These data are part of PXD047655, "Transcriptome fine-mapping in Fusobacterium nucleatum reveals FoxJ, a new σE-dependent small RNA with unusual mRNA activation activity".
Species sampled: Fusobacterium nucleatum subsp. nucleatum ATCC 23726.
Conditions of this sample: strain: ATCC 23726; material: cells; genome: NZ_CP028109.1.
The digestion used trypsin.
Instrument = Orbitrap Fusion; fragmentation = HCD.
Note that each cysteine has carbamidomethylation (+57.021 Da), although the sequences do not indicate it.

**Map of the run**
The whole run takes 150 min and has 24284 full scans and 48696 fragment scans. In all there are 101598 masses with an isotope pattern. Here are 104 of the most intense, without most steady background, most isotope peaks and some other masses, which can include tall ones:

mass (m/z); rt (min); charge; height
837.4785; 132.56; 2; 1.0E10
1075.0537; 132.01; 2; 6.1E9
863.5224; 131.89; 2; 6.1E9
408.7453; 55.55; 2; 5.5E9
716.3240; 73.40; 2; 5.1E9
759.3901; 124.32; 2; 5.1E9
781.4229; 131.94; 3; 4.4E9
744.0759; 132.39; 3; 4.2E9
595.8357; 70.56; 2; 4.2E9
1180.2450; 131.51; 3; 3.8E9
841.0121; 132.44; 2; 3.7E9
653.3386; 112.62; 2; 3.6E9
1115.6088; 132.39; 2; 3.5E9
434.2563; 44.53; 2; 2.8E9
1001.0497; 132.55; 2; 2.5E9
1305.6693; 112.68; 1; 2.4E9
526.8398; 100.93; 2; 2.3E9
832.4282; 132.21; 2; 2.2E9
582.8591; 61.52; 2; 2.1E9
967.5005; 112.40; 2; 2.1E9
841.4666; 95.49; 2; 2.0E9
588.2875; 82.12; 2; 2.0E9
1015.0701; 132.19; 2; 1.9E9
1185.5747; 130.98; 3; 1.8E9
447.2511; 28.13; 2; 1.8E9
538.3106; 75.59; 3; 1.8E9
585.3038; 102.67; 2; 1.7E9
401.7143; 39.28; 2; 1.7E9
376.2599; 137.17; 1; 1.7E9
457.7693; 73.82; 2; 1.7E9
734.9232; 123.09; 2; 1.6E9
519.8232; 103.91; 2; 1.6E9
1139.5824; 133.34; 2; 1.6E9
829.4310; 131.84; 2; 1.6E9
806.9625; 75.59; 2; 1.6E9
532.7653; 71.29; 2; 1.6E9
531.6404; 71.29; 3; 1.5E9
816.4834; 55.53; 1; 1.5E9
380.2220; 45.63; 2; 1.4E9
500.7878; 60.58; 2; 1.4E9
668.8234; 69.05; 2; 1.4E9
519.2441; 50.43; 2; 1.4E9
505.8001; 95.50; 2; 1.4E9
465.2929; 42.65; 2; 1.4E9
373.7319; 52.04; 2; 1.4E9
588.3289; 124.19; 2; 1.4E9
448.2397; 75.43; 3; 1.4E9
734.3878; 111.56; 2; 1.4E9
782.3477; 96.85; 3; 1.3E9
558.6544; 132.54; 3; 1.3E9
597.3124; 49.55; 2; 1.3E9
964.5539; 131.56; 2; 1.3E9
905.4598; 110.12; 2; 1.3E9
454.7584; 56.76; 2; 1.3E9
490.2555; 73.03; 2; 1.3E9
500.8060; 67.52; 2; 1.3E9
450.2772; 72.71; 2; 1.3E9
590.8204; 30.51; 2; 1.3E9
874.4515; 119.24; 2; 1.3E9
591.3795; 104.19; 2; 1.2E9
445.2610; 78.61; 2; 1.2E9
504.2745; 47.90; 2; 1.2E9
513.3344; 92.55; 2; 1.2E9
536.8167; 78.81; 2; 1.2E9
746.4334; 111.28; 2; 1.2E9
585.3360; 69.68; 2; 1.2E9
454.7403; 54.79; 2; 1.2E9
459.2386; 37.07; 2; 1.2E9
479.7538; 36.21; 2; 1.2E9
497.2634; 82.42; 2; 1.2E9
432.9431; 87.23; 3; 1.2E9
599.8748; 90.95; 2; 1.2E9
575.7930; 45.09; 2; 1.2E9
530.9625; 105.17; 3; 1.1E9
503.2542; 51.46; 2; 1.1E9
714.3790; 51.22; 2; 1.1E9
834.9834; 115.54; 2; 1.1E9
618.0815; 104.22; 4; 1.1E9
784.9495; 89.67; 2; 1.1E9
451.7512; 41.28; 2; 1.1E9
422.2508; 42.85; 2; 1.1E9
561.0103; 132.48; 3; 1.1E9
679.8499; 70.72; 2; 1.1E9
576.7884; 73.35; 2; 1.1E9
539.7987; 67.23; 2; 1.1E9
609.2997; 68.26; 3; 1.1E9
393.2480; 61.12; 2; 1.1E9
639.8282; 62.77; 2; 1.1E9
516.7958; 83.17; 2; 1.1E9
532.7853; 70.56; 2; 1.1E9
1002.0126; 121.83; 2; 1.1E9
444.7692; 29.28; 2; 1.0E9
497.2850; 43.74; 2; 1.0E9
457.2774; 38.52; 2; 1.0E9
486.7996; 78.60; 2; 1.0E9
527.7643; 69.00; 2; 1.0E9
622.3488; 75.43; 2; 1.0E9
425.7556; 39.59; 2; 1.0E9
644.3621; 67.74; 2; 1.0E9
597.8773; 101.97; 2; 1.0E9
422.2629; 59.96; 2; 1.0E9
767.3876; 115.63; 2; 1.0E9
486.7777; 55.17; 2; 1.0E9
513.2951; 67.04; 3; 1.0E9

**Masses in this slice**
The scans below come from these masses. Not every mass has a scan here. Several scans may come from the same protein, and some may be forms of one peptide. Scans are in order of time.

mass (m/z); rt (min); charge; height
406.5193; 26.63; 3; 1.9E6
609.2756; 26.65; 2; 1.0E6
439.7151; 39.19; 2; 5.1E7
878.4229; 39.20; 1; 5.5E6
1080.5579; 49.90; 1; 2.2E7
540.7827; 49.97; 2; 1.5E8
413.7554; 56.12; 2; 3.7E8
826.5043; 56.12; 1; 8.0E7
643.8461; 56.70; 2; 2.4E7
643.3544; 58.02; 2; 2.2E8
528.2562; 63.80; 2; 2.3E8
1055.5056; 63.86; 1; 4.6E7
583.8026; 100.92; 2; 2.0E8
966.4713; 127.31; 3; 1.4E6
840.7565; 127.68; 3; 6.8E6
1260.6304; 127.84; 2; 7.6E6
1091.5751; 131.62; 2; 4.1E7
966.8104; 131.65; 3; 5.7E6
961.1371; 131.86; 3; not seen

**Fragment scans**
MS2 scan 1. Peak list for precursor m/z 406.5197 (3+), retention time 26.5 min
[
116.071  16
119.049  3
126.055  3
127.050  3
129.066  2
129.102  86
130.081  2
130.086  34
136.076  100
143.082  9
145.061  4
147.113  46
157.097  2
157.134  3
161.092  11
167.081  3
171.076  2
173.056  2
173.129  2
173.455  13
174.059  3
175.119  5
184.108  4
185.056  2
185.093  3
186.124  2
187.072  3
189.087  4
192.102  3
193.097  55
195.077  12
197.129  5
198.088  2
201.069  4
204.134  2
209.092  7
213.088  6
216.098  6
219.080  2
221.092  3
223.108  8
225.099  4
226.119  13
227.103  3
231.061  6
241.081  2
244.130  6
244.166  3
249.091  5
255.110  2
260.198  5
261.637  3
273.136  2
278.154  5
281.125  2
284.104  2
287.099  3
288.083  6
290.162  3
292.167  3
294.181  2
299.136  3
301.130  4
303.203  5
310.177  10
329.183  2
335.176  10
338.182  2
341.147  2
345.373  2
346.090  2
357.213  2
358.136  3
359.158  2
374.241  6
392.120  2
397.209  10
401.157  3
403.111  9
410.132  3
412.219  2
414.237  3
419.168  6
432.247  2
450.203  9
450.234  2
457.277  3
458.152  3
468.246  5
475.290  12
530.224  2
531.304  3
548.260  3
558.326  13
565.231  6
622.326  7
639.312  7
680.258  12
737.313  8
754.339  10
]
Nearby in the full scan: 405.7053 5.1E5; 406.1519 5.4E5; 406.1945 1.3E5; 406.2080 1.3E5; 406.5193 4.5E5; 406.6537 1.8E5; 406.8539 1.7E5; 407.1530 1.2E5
Candidate: GYDKDGNASYK
P(correct): 99%
From: Polysaccharide chain length determinant N-terminal domain-containing protein (HMPREF0397_1961, D5RFH6)
Peaks accounted for: y(1) at 147.113, y(2) at 310.177, y(3) at 397.209, y(4) at 468.246, y(6) at 639.312, y(7) at 754.339, b(2) at 221.092, y(1)-H2O at 129.102, y(1)-NH3 at 130.086, y(2)-H2O at 292.167, y(4)-H2O at 450.234, y(7)-NH3 at 737.313, a(2) at 193.097, internal-DGN at 287.099, internal-DGNA at 358.136, internal-DKD at 359.158, imm(Y) at 136.076

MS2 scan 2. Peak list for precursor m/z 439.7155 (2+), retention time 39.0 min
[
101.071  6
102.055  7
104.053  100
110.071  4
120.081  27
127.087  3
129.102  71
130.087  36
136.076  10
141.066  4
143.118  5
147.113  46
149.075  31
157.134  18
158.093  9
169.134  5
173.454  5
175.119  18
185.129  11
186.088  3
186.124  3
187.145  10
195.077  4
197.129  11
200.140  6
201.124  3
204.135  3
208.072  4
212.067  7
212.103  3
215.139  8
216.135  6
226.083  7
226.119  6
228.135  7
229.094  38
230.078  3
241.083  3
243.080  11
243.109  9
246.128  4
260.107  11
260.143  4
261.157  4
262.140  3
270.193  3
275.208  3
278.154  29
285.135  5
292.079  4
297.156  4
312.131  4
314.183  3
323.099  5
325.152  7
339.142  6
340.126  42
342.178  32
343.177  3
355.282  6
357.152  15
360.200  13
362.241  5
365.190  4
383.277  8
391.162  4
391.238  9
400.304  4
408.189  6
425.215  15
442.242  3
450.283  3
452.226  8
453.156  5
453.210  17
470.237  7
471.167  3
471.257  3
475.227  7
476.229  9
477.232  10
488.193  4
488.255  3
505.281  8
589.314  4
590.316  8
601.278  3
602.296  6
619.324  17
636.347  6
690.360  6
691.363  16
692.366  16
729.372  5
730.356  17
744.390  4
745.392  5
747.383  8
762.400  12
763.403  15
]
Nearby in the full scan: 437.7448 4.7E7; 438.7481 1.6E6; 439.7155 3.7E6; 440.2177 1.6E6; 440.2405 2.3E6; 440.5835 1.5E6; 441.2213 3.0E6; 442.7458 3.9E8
Candidate: MQNNLMK
P(correct): 99%
From: Polysaccharide chain length determinant N-terminal domain-containing protein (HMPREF0397_1961, D5RFH6)
Peaks accounted for: y(1) at 147.113, y(2) at 278.154, y(3) at 391.238, y(4) at 505.281, y(5) at 619.324, y(6) at 747.383, b(2) at 260.107, b(4) at 488.193, b(5) at 601.278, y(1)-H2O at 129.102, y(1)-NH3 at 130.087, y(2)-H2O at 260.143, y(4)-NH3 at 488.255, y(5)-NH3 at 602.296, y(6)-NH3 at 730.356, b(2)-NH3 at 243.080, b(4)-NH3 at 471.167, internal-NNL at 342.178, internal-QNN at 357.152, internal-QNNL at 470.237, imm(Q) at 101.071, imm(M) at 104.053

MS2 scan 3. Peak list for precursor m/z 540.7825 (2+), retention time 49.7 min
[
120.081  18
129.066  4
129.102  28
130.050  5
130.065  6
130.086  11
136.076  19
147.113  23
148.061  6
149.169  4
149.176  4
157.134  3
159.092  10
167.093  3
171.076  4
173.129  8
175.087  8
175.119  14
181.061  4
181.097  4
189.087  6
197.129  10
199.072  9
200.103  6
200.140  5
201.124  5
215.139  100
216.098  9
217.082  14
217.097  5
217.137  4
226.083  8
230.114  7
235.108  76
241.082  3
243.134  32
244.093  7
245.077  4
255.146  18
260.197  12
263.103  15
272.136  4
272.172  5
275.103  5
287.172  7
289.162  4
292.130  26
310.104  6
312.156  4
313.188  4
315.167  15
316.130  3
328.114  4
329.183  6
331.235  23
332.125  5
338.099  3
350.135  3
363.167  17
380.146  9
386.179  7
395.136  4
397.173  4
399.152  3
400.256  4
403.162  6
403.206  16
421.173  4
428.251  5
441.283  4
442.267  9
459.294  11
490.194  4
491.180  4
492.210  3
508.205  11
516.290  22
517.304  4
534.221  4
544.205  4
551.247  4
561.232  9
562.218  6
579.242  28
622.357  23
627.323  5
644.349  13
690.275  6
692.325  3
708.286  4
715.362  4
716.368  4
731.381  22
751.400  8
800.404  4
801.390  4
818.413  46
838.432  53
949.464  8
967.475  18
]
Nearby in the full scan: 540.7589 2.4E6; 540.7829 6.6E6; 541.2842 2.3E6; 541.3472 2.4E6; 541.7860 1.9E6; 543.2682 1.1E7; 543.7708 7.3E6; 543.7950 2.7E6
Candidate: LESEYQAIK
P(correct): 99%
From: Polysaccharide chain length determinant N-terminal domain-containing protein (HMPREF0397_1961, D5RFH6)
Peaks accounted for: y(1) at 147.113, y(2) at 260.197, y(3) at 331.235, y(4) at 459.294, y(5) at 622.357, y(6) at 751.400, y(7) at 838.432, y(8) at 967.475, b(2) at 243.134, y(1)-H2O at 129.102, y(1)-NH3 at 130.086, y(4)-H2O at 441.283, y(4)-NH3 at 442.267, y(8)-H2O at 949.464, b(3)-H2O at 312.156, a(2) at 215.139, internal-QAI at 313.188, internal-YQA at 363.167, internal-SEY at 380.146, internal-EYQ-H2O at 403.162, internal-EYQ at 421.173, internal-EYQA at 492.210, internal-SEYQ at 508.205, imm(Y) at 136.076
Another precursor seems to contribute: DFSSQINNR [z=2] - y(1) at 175.119, b(2) at 263.103, y(2) at 289.162, b(3) at 350.135, y(3) at 403.206, y(4) at 516.290, y(5) at 644.349, y(6) at 731.381, y(7) at 818.413

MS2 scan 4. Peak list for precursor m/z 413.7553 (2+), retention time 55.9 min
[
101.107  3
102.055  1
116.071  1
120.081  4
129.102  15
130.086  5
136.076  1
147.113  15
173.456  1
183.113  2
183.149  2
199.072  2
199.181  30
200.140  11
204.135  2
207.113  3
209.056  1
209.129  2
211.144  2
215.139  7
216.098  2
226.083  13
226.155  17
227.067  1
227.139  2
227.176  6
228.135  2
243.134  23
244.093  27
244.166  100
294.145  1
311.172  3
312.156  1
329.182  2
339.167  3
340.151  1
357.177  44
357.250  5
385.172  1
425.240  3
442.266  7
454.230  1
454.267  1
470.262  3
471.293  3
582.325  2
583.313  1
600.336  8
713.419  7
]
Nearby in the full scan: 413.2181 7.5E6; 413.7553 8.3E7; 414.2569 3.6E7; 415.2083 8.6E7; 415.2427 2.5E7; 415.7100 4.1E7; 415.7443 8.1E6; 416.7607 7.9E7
Candidate: ILENIPK
P(correct): 99%
From: Polysaccharide chain length determinant N-terminal domain-containing protein (HMPREF0397_1961, D5RFH6)
Peaks accounted for: y(1) at 147.113, y(2) at 244.166, y(3) at 357.250, y(4) at 471.293, y(5) at 600.336, y(6) at 713.419, b(2) at 227.176, b(4) at 470.262, y(1)-H2O at 129.102, y(1)-NH3 at 130.086, y(2)-H2O at 226.155, y(2)-NH3 at 227.139, y(4)-NH3 at 454.267, y(5)-H2O at 582.325, y(5)-NH3 at 583.313, a(2) at 199.181, a(4) at 442.266, internal-IP-CO at 183.149, internal-NI-CO at 200.140, internal-IP at 211.144, internal-LE-CO at 215.139, internal-EN-CO at 216.098, internal-EN-H2O at 226.083, internal-NI at 228.135, internal-LE at 243.134, internal-EN at 244.093, internal-LEN-H2O at 339.167, internal-LEN at 357.177, internal-ENIP at 454.230, imm(K) at 101.107, imm(E) at 102.055

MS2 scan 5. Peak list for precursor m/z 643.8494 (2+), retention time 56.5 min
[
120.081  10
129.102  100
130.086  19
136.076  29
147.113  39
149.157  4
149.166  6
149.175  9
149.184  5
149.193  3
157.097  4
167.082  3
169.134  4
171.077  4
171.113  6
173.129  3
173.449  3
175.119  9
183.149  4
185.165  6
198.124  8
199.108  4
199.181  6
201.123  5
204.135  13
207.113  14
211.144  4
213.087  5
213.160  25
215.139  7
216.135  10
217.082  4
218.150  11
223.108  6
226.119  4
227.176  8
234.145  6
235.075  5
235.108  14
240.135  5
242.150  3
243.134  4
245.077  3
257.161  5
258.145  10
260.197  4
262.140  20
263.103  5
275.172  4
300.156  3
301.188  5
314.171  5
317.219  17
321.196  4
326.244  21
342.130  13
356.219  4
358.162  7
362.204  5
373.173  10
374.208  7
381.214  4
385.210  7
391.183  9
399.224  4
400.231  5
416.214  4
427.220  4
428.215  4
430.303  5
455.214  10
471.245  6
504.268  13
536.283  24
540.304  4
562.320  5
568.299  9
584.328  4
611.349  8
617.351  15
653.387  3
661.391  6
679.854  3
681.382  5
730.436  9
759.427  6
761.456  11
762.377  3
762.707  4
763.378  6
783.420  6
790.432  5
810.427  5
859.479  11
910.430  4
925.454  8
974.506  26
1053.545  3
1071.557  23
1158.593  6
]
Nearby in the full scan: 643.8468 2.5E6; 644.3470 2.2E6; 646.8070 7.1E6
Candidate: KSPN(deam)EILLEDK
P(correct): 99%
From: Polysaccharide chain length determinant N-terminal domain-containing protein (HMPREF0397_1961, D5RFH6)
Peaks accounted for: y(1) at 147.113, y(2) at 262.140, y(3) at 391.183, y(4) at 504.268, y(5) at 617.351, y(6) at 730.436, y(7) at 859.479, y(8) at 974.506, y(9) at 1071.557, y(9)(2+) at 536.283, y(10) at 1158.593, b(2) at 216.135, b(4) at 428.215, b(7) at 783.420, y(1)-H2O at 129.102, y(1)-NH3 at 130.086, y(3)-H2O at 373.173, y(9)-H2O at 1053.545, b(2)-H2O at 198.124, b(2)-NH3 at 199.108, internal-PN(deam)E at 342.130, internal-EIL at 356.219, internal-N(deam)EI at 358.162, internal-PN(deam)EI at 455.214, internal-N(deam)EIL at 471.245, internal-PN(deam)EIL at 568.299, internal-PN(deam)EILL at 681.382

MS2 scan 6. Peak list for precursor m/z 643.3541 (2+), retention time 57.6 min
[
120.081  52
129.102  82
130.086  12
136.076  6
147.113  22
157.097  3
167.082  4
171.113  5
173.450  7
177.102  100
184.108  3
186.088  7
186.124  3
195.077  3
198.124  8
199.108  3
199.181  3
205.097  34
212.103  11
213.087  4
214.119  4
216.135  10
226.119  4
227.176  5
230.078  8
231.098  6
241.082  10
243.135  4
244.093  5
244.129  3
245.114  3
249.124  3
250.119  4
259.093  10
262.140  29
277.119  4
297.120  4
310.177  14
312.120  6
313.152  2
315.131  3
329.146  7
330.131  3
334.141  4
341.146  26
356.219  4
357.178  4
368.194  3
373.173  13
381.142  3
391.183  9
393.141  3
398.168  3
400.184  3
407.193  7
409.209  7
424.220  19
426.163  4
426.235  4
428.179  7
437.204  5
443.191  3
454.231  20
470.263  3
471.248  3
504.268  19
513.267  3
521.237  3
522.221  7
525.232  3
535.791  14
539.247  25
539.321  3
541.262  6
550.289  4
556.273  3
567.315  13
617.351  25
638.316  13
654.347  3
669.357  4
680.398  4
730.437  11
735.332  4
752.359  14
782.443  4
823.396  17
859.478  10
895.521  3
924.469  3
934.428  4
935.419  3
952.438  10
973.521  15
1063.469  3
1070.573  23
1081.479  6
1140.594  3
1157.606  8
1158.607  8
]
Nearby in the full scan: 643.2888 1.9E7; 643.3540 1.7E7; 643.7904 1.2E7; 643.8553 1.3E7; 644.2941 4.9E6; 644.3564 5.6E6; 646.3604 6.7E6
Compared with scan 5, this peptide measures about 0.99 Da lighter. Shared peaks include scan 5's b(2), y(1), y(2), y(3), y(4), y(5), y(6) and y(7). Shifted by that mass, divided by the ion's charge: scan 5's b(7) to 782.443, y(8) to 973.521, y(9) to 1070.573, y(9)(2+) to 535.791, y(10) to 1157.606.
Candidate: KSPNEILLEDK
P(correct): 99%
From: Polysaccharide chain length determinant N-terminal domain-containing protein (HMPREF0397_1961, D5RFH6)
Peaks accounted for: y(1) at 147.113, y(2) at 262.140, y(3) at 391.183, y(4) at 504.268, y(5) at 617.351, y(6) at 730.437, y(7) at 859.478, y(8) at 973.521, y(9) at 1070.573, y(9)(2+) at 535.791, y(10) at 1157.606, b(2) at 216.135, b(5) at 556.273, b(6) at 669.357, b(7) at 782.443, b(8) at 895.521, y(1)-H2O at 129.102, y(1)-NH3 at 130.086, y(2)-H2O at 244.129, y(2)-NH3 at 245.114, y(3)-H2O at 373.173, b(2)-H2O at 198.124, b(2)-NH3 at 199.108, b(5)-NH3 at 539.247, internal-PNE at 341.146, internal-EIL at 356.219, internal-NEI at 357.178, internal-SPNE at 428.179, internal-PNEI at 454.231, internal-NEIL at 470.263, internal-LLED at 471.248, internal-PNEIL at 567.315, internal-PNEILL at 680.398, y(10)+i at 1158.607
Another precursor seems to contribute: GFEEANVDNYK [z=2] - b(2) at 205.097, y(2) at 310.177, b(3) at 334.141, y(3) at 424.220, y(5) at 638.316, y(6) at 752.359, y(7) at 823.396, y(8) at 952.438, y(9) at 1081.479

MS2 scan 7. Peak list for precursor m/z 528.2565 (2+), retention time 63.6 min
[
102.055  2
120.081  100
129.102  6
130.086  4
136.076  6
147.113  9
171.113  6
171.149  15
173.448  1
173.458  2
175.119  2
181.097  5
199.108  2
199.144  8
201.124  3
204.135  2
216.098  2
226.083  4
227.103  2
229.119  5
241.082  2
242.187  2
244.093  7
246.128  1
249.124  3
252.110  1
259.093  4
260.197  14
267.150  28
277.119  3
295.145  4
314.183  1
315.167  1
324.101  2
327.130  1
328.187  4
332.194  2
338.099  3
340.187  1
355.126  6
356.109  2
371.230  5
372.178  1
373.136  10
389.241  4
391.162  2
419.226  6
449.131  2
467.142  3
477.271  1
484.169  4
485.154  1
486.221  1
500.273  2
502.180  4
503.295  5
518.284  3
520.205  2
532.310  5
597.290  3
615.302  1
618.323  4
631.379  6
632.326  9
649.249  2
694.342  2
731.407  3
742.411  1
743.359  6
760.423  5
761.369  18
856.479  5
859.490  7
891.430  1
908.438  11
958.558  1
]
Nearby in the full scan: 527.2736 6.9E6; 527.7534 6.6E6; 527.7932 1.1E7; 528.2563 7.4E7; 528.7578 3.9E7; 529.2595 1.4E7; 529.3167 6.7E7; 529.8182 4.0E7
Candidate: FFENEELK
P(correct): 99%
From: Polysaccharide chain length determinant N-terminal domain-containing protein (HMPREF0397_1961, D5RFH6)
Peaks accounted for: y(1) at 147.113, y(2) at 260.197, y(3) at 389.241, y(4) at 518.284, y(5) at 632.326, y(6) at 761.369, y(7) at 908.438, b(2) at 295.145, y(1)-H2O at 129.102, y(1)-NH3 at 130.086, y(2)-H2O at 242.187, y(3)-H2O at 371.230, y(4)-H2O at 500.273, y(5)-NH3 at 615.302, y(6)-H2O at 743.359, a(2) at 267.150, internal-EN-CO at 216.098, internal-EN-H2O at 226.083, internal-EE-H2O at 241.082, internal-EN at 244.093, internal-FE-CO at 249.124, internal-EE at 259.093, internal-FE at 277.119, internal-ENE-H2O at 355.126, internal-EEL at 372.178, internal-ENE at 373.136, internal-FEN at 391.162, internal-NEEL at 486.221, internal-ENEE at 502.180, internal-FENE at 520.205, imm(E) at 102.055, imm(F) at 120.081

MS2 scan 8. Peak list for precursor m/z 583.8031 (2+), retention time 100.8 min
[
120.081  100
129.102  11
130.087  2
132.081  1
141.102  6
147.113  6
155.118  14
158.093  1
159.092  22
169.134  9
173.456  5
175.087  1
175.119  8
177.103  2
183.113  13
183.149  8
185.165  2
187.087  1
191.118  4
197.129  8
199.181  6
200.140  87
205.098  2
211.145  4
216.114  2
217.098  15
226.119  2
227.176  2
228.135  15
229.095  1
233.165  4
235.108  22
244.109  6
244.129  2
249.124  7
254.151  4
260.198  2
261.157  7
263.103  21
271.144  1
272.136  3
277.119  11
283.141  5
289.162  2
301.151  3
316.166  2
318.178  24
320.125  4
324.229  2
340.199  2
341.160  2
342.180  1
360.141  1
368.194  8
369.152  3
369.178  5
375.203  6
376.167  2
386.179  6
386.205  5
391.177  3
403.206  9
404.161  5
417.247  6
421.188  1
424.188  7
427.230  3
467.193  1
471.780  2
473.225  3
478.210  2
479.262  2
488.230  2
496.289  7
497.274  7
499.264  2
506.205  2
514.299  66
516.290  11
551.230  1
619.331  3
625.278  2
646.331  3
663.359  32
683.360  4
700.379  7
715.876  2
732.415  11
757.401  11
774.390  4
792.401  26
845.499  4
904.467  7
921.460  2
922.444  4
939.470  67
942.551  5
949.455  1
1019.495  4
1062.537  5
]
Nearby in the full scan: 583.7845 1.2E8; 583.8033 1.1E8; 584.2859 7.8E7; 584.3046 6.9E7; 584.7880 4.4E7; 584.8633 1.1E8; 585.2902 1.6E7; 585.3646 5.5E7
Candidate: NIFEFINNR
P(correct): 99%
From: Polysaccharide chain length determinant N-terminal domain-containing protein (HMPREF0397_1961, D5RFH6)
Peaks accounted for: y(1) at 175.119, y(2) at 289.162, y(3) at 403.206, y(4) at 516.290, y(5) at 663.359, y(6) at 792.401, y(7) at 939.470, b(2) at 228.135, b(3) at 375.203, y(1)-NH3 at 158.093, y(2)-NH3 at 272.136, y(3)-NH3 at 386.179, y(4)-NH3 at 499.264, y(5)-NH3 at 646.331, y(6)-H2O at 774.390, y(7)-H2O at 921.460, y(7)-NH3 at 922.444, a(2) at 200.140, internal-NN at 229.095, internal-FE-CO at 249.124, internal-FE at 277.119, internal-INN at 342.180, internal-FEF at 424.188, imm(F) at 120.081
Another precursor seems to contribute: FDFGWPVGNK [z=2] - y(1) at 147.113, y(2) at 261.157, b(2) at 263.103, y(3) at 318.178, y(4) at 417.247, b(4) at 467.193, y(5) at 514.299, y(6) at 700.379, y(7) at 757.401, y(8) at 904.467, y(9) at 1019.495

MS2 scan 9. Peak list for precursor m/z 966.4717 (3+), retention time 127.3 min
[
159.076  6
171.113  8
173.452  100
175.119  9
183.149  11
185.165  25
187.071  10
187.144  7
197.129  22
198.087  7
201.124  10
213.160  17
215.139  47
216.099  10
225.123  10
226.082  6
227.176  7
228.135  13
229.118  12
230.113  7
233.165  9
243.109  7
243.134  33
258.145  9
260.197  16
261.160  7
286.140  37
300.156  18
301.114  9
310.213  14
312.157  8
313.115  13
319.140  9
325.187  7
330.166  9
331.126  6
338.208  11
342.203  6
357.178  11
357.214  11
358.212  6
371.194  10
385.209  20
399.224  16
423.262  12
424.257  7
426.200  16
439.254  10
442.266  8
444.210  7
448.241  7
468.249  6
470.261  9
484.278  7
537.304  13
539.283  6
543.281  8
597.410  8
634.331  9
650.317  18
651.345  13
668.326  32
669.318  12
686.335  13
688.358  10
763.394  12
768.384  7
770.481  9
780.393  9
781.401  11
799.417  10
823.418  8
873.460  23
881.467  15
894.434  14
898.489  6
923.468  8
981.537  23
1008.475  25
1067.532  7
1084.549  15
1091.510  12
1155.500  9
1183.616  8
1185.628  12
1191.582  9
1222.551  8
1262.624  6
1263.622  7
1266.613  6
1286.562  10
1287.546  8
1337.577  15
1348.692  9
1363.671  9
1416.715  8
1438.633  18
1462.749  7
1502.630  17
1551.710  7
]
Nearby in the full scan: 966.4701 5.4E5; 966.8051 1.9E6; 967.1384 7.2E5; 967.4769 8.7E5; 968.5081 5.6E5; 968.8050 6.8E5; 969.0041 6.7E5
Candidate: ELIDNTIVGEVVITDMM(ox)NNENNYLK
P(correct): 85%
Runners-up: ELIDNTIVGEVVITDM(ox)MNNENNYLK 10%
From: Polysaccharide chain length determinant N-terminal domain-containing protein (HMPREF0397_1961, D5RFH6)
Peaks accounted for, taking the likeliest candidate: y(2) at 260.197, y(3) at 423.262, y(4) at 537.304, y(5) at 651.345, y(6) at 780.393, y(7) at 894.434, y(8) at 1008.475, y(9) at 1155.500, y(10) at 1286.562, y(12) at 1502.630, b(2) at 243.134, b(6) at 686.335, b(7) at 799.417, b(8) at 898.489, b(10) at 1084.549, b(11) at 1183.616, y(9)-CH4SO at 1091.510, y(10)-CH4SO at 1222.551, y(11)-CH4SO at 1337.577, y(12)-CH4SO at 1438.633, y(13)-CH4SO at 1551.710, b(2)-H2O at 225.123, b(3)-H2O at 338.208, b(6)-H2O at 668.326, b(6)-NH3 at 669.318, b(7)-H2O at 781.401, b(8)-NH3 at 881.467, b(10)-NH3 at 1067.532, a(2) at 215.139, internal-VGE at 286.140, internal-ITD-H2O at 312.157, internal-DNT-H2O at 313.115, internal-ITD at 330.166, internal-DNT at 331.126, internal-LID at 342.203, internal-VGEV at 385.209, internal-IVGE at 399.224, internal-IDNT at 444.210

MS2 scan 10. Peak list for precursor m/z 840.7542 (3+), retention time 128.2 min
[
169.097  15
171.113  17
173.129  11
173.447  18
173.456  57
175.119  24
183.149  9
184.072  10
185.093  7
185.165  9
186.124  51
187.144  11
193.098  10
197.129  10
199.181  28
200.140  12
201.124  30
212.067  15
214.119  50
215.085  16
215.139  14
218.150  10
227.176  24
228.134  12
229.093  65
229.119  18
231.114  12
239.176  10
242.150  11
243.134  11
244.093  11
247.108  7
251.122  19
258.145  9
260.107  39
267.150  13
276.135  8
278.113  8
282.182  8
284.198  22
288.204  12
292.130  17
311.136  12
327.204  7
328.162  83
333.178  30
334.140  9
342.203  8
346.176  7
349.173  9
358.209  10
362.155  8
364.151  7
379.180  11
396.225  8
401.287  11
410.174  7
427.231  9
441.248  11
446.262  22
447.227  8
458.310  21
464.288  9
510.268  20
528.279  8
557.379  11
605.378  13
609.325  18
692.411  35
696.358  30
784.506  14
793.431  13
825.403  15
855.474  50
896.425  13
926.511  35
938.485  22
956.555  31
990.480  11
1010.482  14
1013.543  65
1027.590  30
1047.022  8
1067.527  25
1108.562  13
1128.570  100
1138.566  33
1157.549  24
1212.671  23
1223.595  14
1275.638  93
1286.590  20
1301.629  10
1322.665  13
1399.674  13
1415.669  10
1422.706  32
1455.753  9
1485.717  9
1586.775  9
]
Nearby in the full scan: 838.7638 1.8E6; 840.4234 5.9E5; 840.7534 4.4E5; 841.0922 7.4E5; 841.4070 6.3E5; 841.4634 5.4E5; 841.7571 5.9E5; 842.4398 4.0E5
Candidate: NNVLSISYTLNYAELESYLGEK
P(correct): 99%
From: Polysaccharide chain length determinant N-terminal domain-containing protein (HMPREF0397_1961, D5RFH6)
Peaks accounted for: y(3) at 333.178, y(4) at 446.262, y(5) at 609.325, y(6) at 696.358, y(7) at 825.403, y(8) at 938.485, y(9) at 1067.527, y(10) at 1138.566, y(11) at 1301.629, y(12) at 1415.669, b(2) at 229.093, b(3) at 328.162, b(4) at 441.248, b(5) at 528.279, y(2)-H2O at 258.145, b(2)-NH3 at 212.067, b(3)-NH3 at 311.136, b(5)-H2O at 510.268, internal-NVL at 327.204, internal-YAE at 364.151
Another precursor seems to contribute: GAMFFDSAYSFGIIR [z=2] - y(1) at 175.119, b(3) at 260.107, y(2) at 288.204, y(3) at 401.287, y(4) at 458.310, y(5) at 605.378, y(6) at 692.411, y(7) at 855.474, y(8) at 926.511, y(9) at 1013.543, y(10) at 1128.570, y(11) at 1275.638, y(12) at 1422.706

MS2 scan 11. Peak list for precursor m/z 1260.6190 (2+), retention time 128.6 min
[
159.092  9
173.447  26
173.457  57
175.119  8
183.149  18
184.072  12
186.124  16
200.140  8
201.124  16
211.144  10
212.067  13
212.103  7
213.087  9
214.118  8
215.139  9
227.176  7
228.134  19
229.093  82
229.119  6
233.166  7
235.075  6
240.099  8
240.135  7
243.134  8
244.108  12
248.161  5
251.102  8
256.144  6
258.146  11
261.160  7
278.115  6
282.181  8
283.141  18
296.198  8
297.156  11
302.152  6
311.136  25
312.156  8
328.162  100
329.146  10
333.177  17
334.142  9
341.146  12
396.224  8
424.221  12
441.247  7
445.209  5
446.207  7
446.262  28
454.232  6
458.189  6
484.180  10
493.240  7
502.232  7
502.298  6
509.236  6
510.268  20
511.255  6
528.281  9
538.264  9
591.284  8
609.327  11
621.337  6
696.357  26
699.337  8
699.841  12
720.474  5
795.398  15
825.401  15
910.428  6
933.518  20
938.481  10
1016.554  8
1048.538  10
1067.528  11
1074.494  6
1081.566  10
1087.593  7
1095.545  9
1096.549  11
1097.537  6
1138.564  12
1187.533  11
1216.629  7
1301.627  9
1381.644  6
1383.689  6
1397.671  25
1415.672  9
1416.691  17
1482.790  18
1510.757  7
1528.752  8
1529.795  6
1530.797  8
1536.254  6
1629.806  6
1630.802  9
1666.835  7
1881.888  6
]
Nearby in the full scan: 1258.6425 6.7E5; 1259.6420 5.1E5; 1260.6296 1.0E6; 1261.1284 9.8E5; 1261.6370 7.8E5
Same neutral mass as scan 10, at another charge and at about the same time. Shared peaks include scan 10's y(5), y(6), y(7), y(8), y(9), y(10), y(11) and y(12).
Candidate: NNVLSISYTLNYAELESYLGEK
P(correct): 90%
From: Polysaccharide chain length determinant N-terminal domain-containing protein (HMPREF0397_1961, D5RFH6)
Peaks accounted for: y(3) at 333.177, y(4) at 446.262, y(5) at 609.327, y(6) at 696.357, y(7) at 825.401, y(8) at 938.481, y(9) at 1067.528, y(10) at 1138.564, y(11) at 1301.627, y(12) at 1415.672, y(13) at 1528.752, y(14) at 1629.806, b(2) at 229.093, b(3) at 328.162, b(4) at 441.247, b(5) at 528.281, y(2)-H2O at 258.146, y(12)-H2O at 1397.671, y(12)-H2O(2+) at 699.337, y(13)-H2O at 1510.757, b(2)-NH3 at 212.067, b(3)-NH3 at 311.136, b(4)-NH3 at 424.221, b(5)-H2O at 510.268, b(5)-NH3 at 511.255, internal-NV-CO at 186.124, internal-LN-CO at 200.140, internal-LS at 201.124, internal-NV at 214.118, internal-TL at 215.139, internal-LN at 228.134, internal-EL at 243.134, internal-SY at 251.102, internal-NY at 278.115, y(12)-H2O(2+)+i at 699.841, y(14)+i at 1630.802

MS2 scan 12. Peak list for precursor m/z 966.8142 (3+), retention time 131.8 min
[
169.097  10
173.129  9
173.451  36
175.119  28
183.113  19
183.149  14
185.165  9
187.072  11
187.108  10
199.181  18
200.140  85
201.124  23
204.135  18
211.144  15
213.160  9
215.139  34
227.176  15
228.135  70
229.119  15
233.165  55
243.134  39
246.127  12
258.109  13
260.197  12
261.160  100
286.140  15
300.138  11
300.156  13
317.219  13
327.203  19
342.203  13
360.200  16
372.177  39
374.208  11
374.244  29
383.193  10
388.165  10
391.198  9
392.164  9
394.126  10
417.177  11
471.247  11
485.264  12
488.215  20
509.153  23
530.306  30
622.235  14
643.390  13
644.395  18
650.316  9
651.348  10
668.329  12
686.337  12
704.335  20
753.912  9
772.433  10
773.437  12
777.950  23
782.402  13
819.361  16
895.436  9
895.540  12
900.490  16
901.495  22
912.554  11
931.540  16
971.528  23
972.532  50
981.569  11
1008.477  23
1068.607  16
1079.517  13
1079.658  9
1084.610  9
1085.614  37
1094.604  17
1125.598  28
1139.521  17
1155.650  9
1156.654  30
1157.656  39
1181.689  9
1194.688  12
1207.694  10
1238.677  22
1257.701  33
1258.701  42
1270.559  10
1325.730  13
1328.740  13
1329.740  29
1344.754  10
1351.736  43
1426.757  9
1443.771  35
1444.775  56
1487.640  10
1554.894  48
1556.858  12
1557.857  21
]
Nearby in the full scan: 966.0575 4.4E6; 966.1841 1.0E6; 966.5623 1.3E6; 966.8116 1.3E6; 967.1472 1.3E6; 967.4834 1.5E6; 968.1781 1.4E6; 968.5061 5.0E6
Candidate: ELIDNTIVGEVVITDM(ox)MNNENNYLK with an M+1 precursor
P(correct): 60%
Runners-up: something unlisted 40%
From: Polysaccharide chain length determinant N-terminal domain-containing protein (HMPREF0397_1961, D5RFH6), if the peptide is right
Peaks accounted for: y(2) at 260.197, y(5) at 651.348, y(8) at 1008.477, y(9) at 1139.521, b(2) at 243.134, b(4) at 471.247, b(6) at 686.337, b(6)-H2O at 668.329, b(7)-NH3 at 782.402, a(2) at 215.139

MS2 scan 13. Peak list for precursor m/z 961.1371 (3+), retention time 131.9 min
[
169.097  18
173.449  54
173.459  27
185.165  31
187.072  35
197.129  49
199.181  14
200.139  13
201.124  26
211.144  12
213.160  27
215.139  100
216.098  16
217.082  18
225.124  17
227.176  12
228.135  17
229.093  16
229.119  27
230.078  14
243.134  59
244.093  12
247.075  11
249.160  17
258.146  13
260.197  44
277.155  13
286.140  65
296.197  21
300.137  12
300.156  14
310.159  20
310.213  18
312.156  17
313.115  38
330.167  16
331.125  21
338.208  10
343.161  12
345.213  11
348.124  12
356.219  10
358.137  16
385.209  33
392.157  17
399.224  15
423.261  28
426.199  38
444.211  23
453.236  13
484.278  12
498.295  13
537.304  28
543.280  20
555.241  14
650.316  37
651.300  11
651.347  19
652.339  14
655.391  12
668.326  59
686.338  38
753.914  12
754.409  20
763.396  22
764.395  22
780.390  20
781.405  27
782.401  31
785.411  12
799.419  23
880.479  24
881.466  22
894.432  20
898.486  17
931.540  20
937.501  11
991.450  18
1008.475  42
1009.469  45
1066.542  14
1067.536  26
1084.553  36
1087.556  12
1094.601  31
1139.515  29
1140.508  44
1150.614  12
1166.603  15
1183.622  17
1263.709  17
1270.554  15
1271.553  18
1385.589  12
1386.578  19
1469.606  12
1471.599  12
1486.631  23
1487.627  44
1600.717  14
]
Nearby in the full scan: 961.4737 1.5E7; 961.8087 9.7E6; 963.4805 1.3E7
Relative to scan 9, this peptide measures about 16.00 Da lighter. Recurring here: that scan's b(11), y(2), y(3), y(4), y(5), y(6), y(7) and y(8). Shifted by that mass: that scan's y(9) to 1139.515, y(10) to 1270.554, y(12) to 1486.631.
Candidate: ELIDNTIVGEVVITDMMNNENNYLK
P(correct): 99%
From: Polysaccharide chain length determinant N-terminal domain-containing protein (HMPREF0397_1961, D5RFH6)
Peaks accounted for: y(2) at 260.197, y(3) at 423.261, y(4) at 537.304, y(5) at 651.347, y(6) at 780.390, y(7) at 894.432, y(8) at 1008.475, y(9) at 1139.515, y(10) at 1270.554, y(11) at 1385.589, y(12) at 1486.631, b(2) at 243.134, b(3) at 356.219, b(6) at 686.338, b(7) at 799.419, b(8) at 898.486, b(10) at 1084.553, b(11) at 1183.622, y(8)-NH3 at 991.450, y(12)-NH3 at 1469.606, b(2)-H2O at 225.124, b(3)-H2O at 338.208, b(4)-H2O at 453.236, b(6)-H2O at 668.326, b(7)-H2O at 781.405, b(7)-NH3 at 782.401, b(8)-H2O at 880.479, b(8)-NH3 at 881.466, b(9)-H2O at 937.501, b(10)-H2O at 1066.542, b(10)-NH3 at 1067.536, b(11)-NH3 at 1166.603, a(2) at 215.139, internal-VGE at 286.140, internal-ITD-H2O at 312.156, internal-DNT-H2O at 313.115, internal-ITD at 330.167, internal-DNT at 331.125, internal-IDN at 343.161, internal-TDM at 348.124, internal-NNE at 358.137, internal-VGEV at 385.209, internal-NNY at 392.157, internal-IVGE at 399.224, internal-IDNT at 444.211, y(8)+i at 1009.469, y(10)+i at 1271.553

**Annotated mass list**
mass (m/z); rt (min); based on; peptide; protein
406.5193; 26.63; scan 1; GYDKDGNASYK; Polysaccharide chain length determinant N-terminal domain-containing protein (D5RFH6)
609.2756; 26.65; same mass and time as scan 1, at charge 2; GYDKDGNASYK; Polysaccharide chain length determinant N-terminal domain-containing protein (D5RFH6)
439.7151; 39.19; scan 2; MQNNLMK; Polysaccharide chain length determinant N-terminal domain-containing protein (D5RFH6)
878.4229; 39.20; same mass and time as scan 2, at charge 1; MQNNLMK; Polysaccharide chain length determinant N-terminal domain-containing protein (D5RFH6)
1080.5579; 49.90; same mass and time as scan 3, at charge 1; LESEYQAIK; Polysaccharide chain length determinant N-terminal domain-containing protein (D5RFH6)
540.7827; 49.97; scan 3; LESEYQAIK; Polysaccharide chain length determinant N-terminal domain-containing protein (D5RFH6)
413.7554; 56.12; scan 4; ILENIPK; Polysaccharide chain length determinant N-terminal domain-containing protein (D5RFH6)
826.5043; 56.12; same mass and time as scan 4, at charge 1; ILENIPK; Polysaccharide chain length determinant N-terminal domain-containing protein (D5RFH6)
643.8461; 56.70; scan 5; KSPN(deam)EILLEDK; Polysaccharide chain length determinant N-terminal domain-containing protein (D5RFH6)
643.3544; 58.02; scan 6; KSPNEILLEDK; Polysaccharide chain length determinant N-terminal domain-containing protein (D5RFH6)
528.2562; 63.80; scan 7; FFENEELK; Polysaccharide chain length determinant N-terminal domain-containing protein (D5RFH6)
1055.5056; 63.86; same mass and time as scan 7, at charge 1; FFENEELK; Polysaccharide chain length determinant N-terminal domain-containing protein (D5RFH6)
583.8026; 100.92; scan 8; NIFEFINNR; Polysaccharide chain length determinant N-terminal domain-containing protein (D5RFH6)
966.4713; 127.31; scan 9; ELIDNTIVGEVVITDMM(ox)NNENNYLK (site uncertain); Polysaccharide chain length determinant N-terminal domain-containing protein (D5RFH6)
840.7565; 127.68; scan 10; NNVLSISYTLNYAELESYLGEK; Polysaccharide chain length determinant N-terminal domain-containing protein (D5RFH6)
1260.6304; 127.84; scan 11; NNVLSISYTLNYAELESYLGEK; Polysaccharide chain length determinant N-terminal domain-containing protein (D5RFH6)
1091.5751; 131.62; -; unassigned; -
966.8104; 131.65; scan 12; ELIDNTIVGEVVITDM(ox)MNNENNYLK with an M+1 precursor (uncertain); Polysaccharide chain length determinant N-terminal domain-containing protein (D5RFH6), if the peptide is right
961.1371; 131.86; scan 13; ELIDNTIVGEVVITDMMNNENNYLK; Polysaccharide chain length determinant N-terminal domain-containing protein (D5RFH6)

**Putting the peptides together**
- Scans 1, 2, 3, 4, 5, 6, 7, 8, 9, 10, 11 and 13: 9 peptides of Polysaccharide chain length determinant N-terminal domain-containing protein (HMPREF0397_1961, D5RFH6). These scans cover residues 1-7, 60-81, 87-97, 102-109, 135-141, 166-176, 192-200, 214-238 and 258-266 of its 330 residues. Scan 12 may belong here too.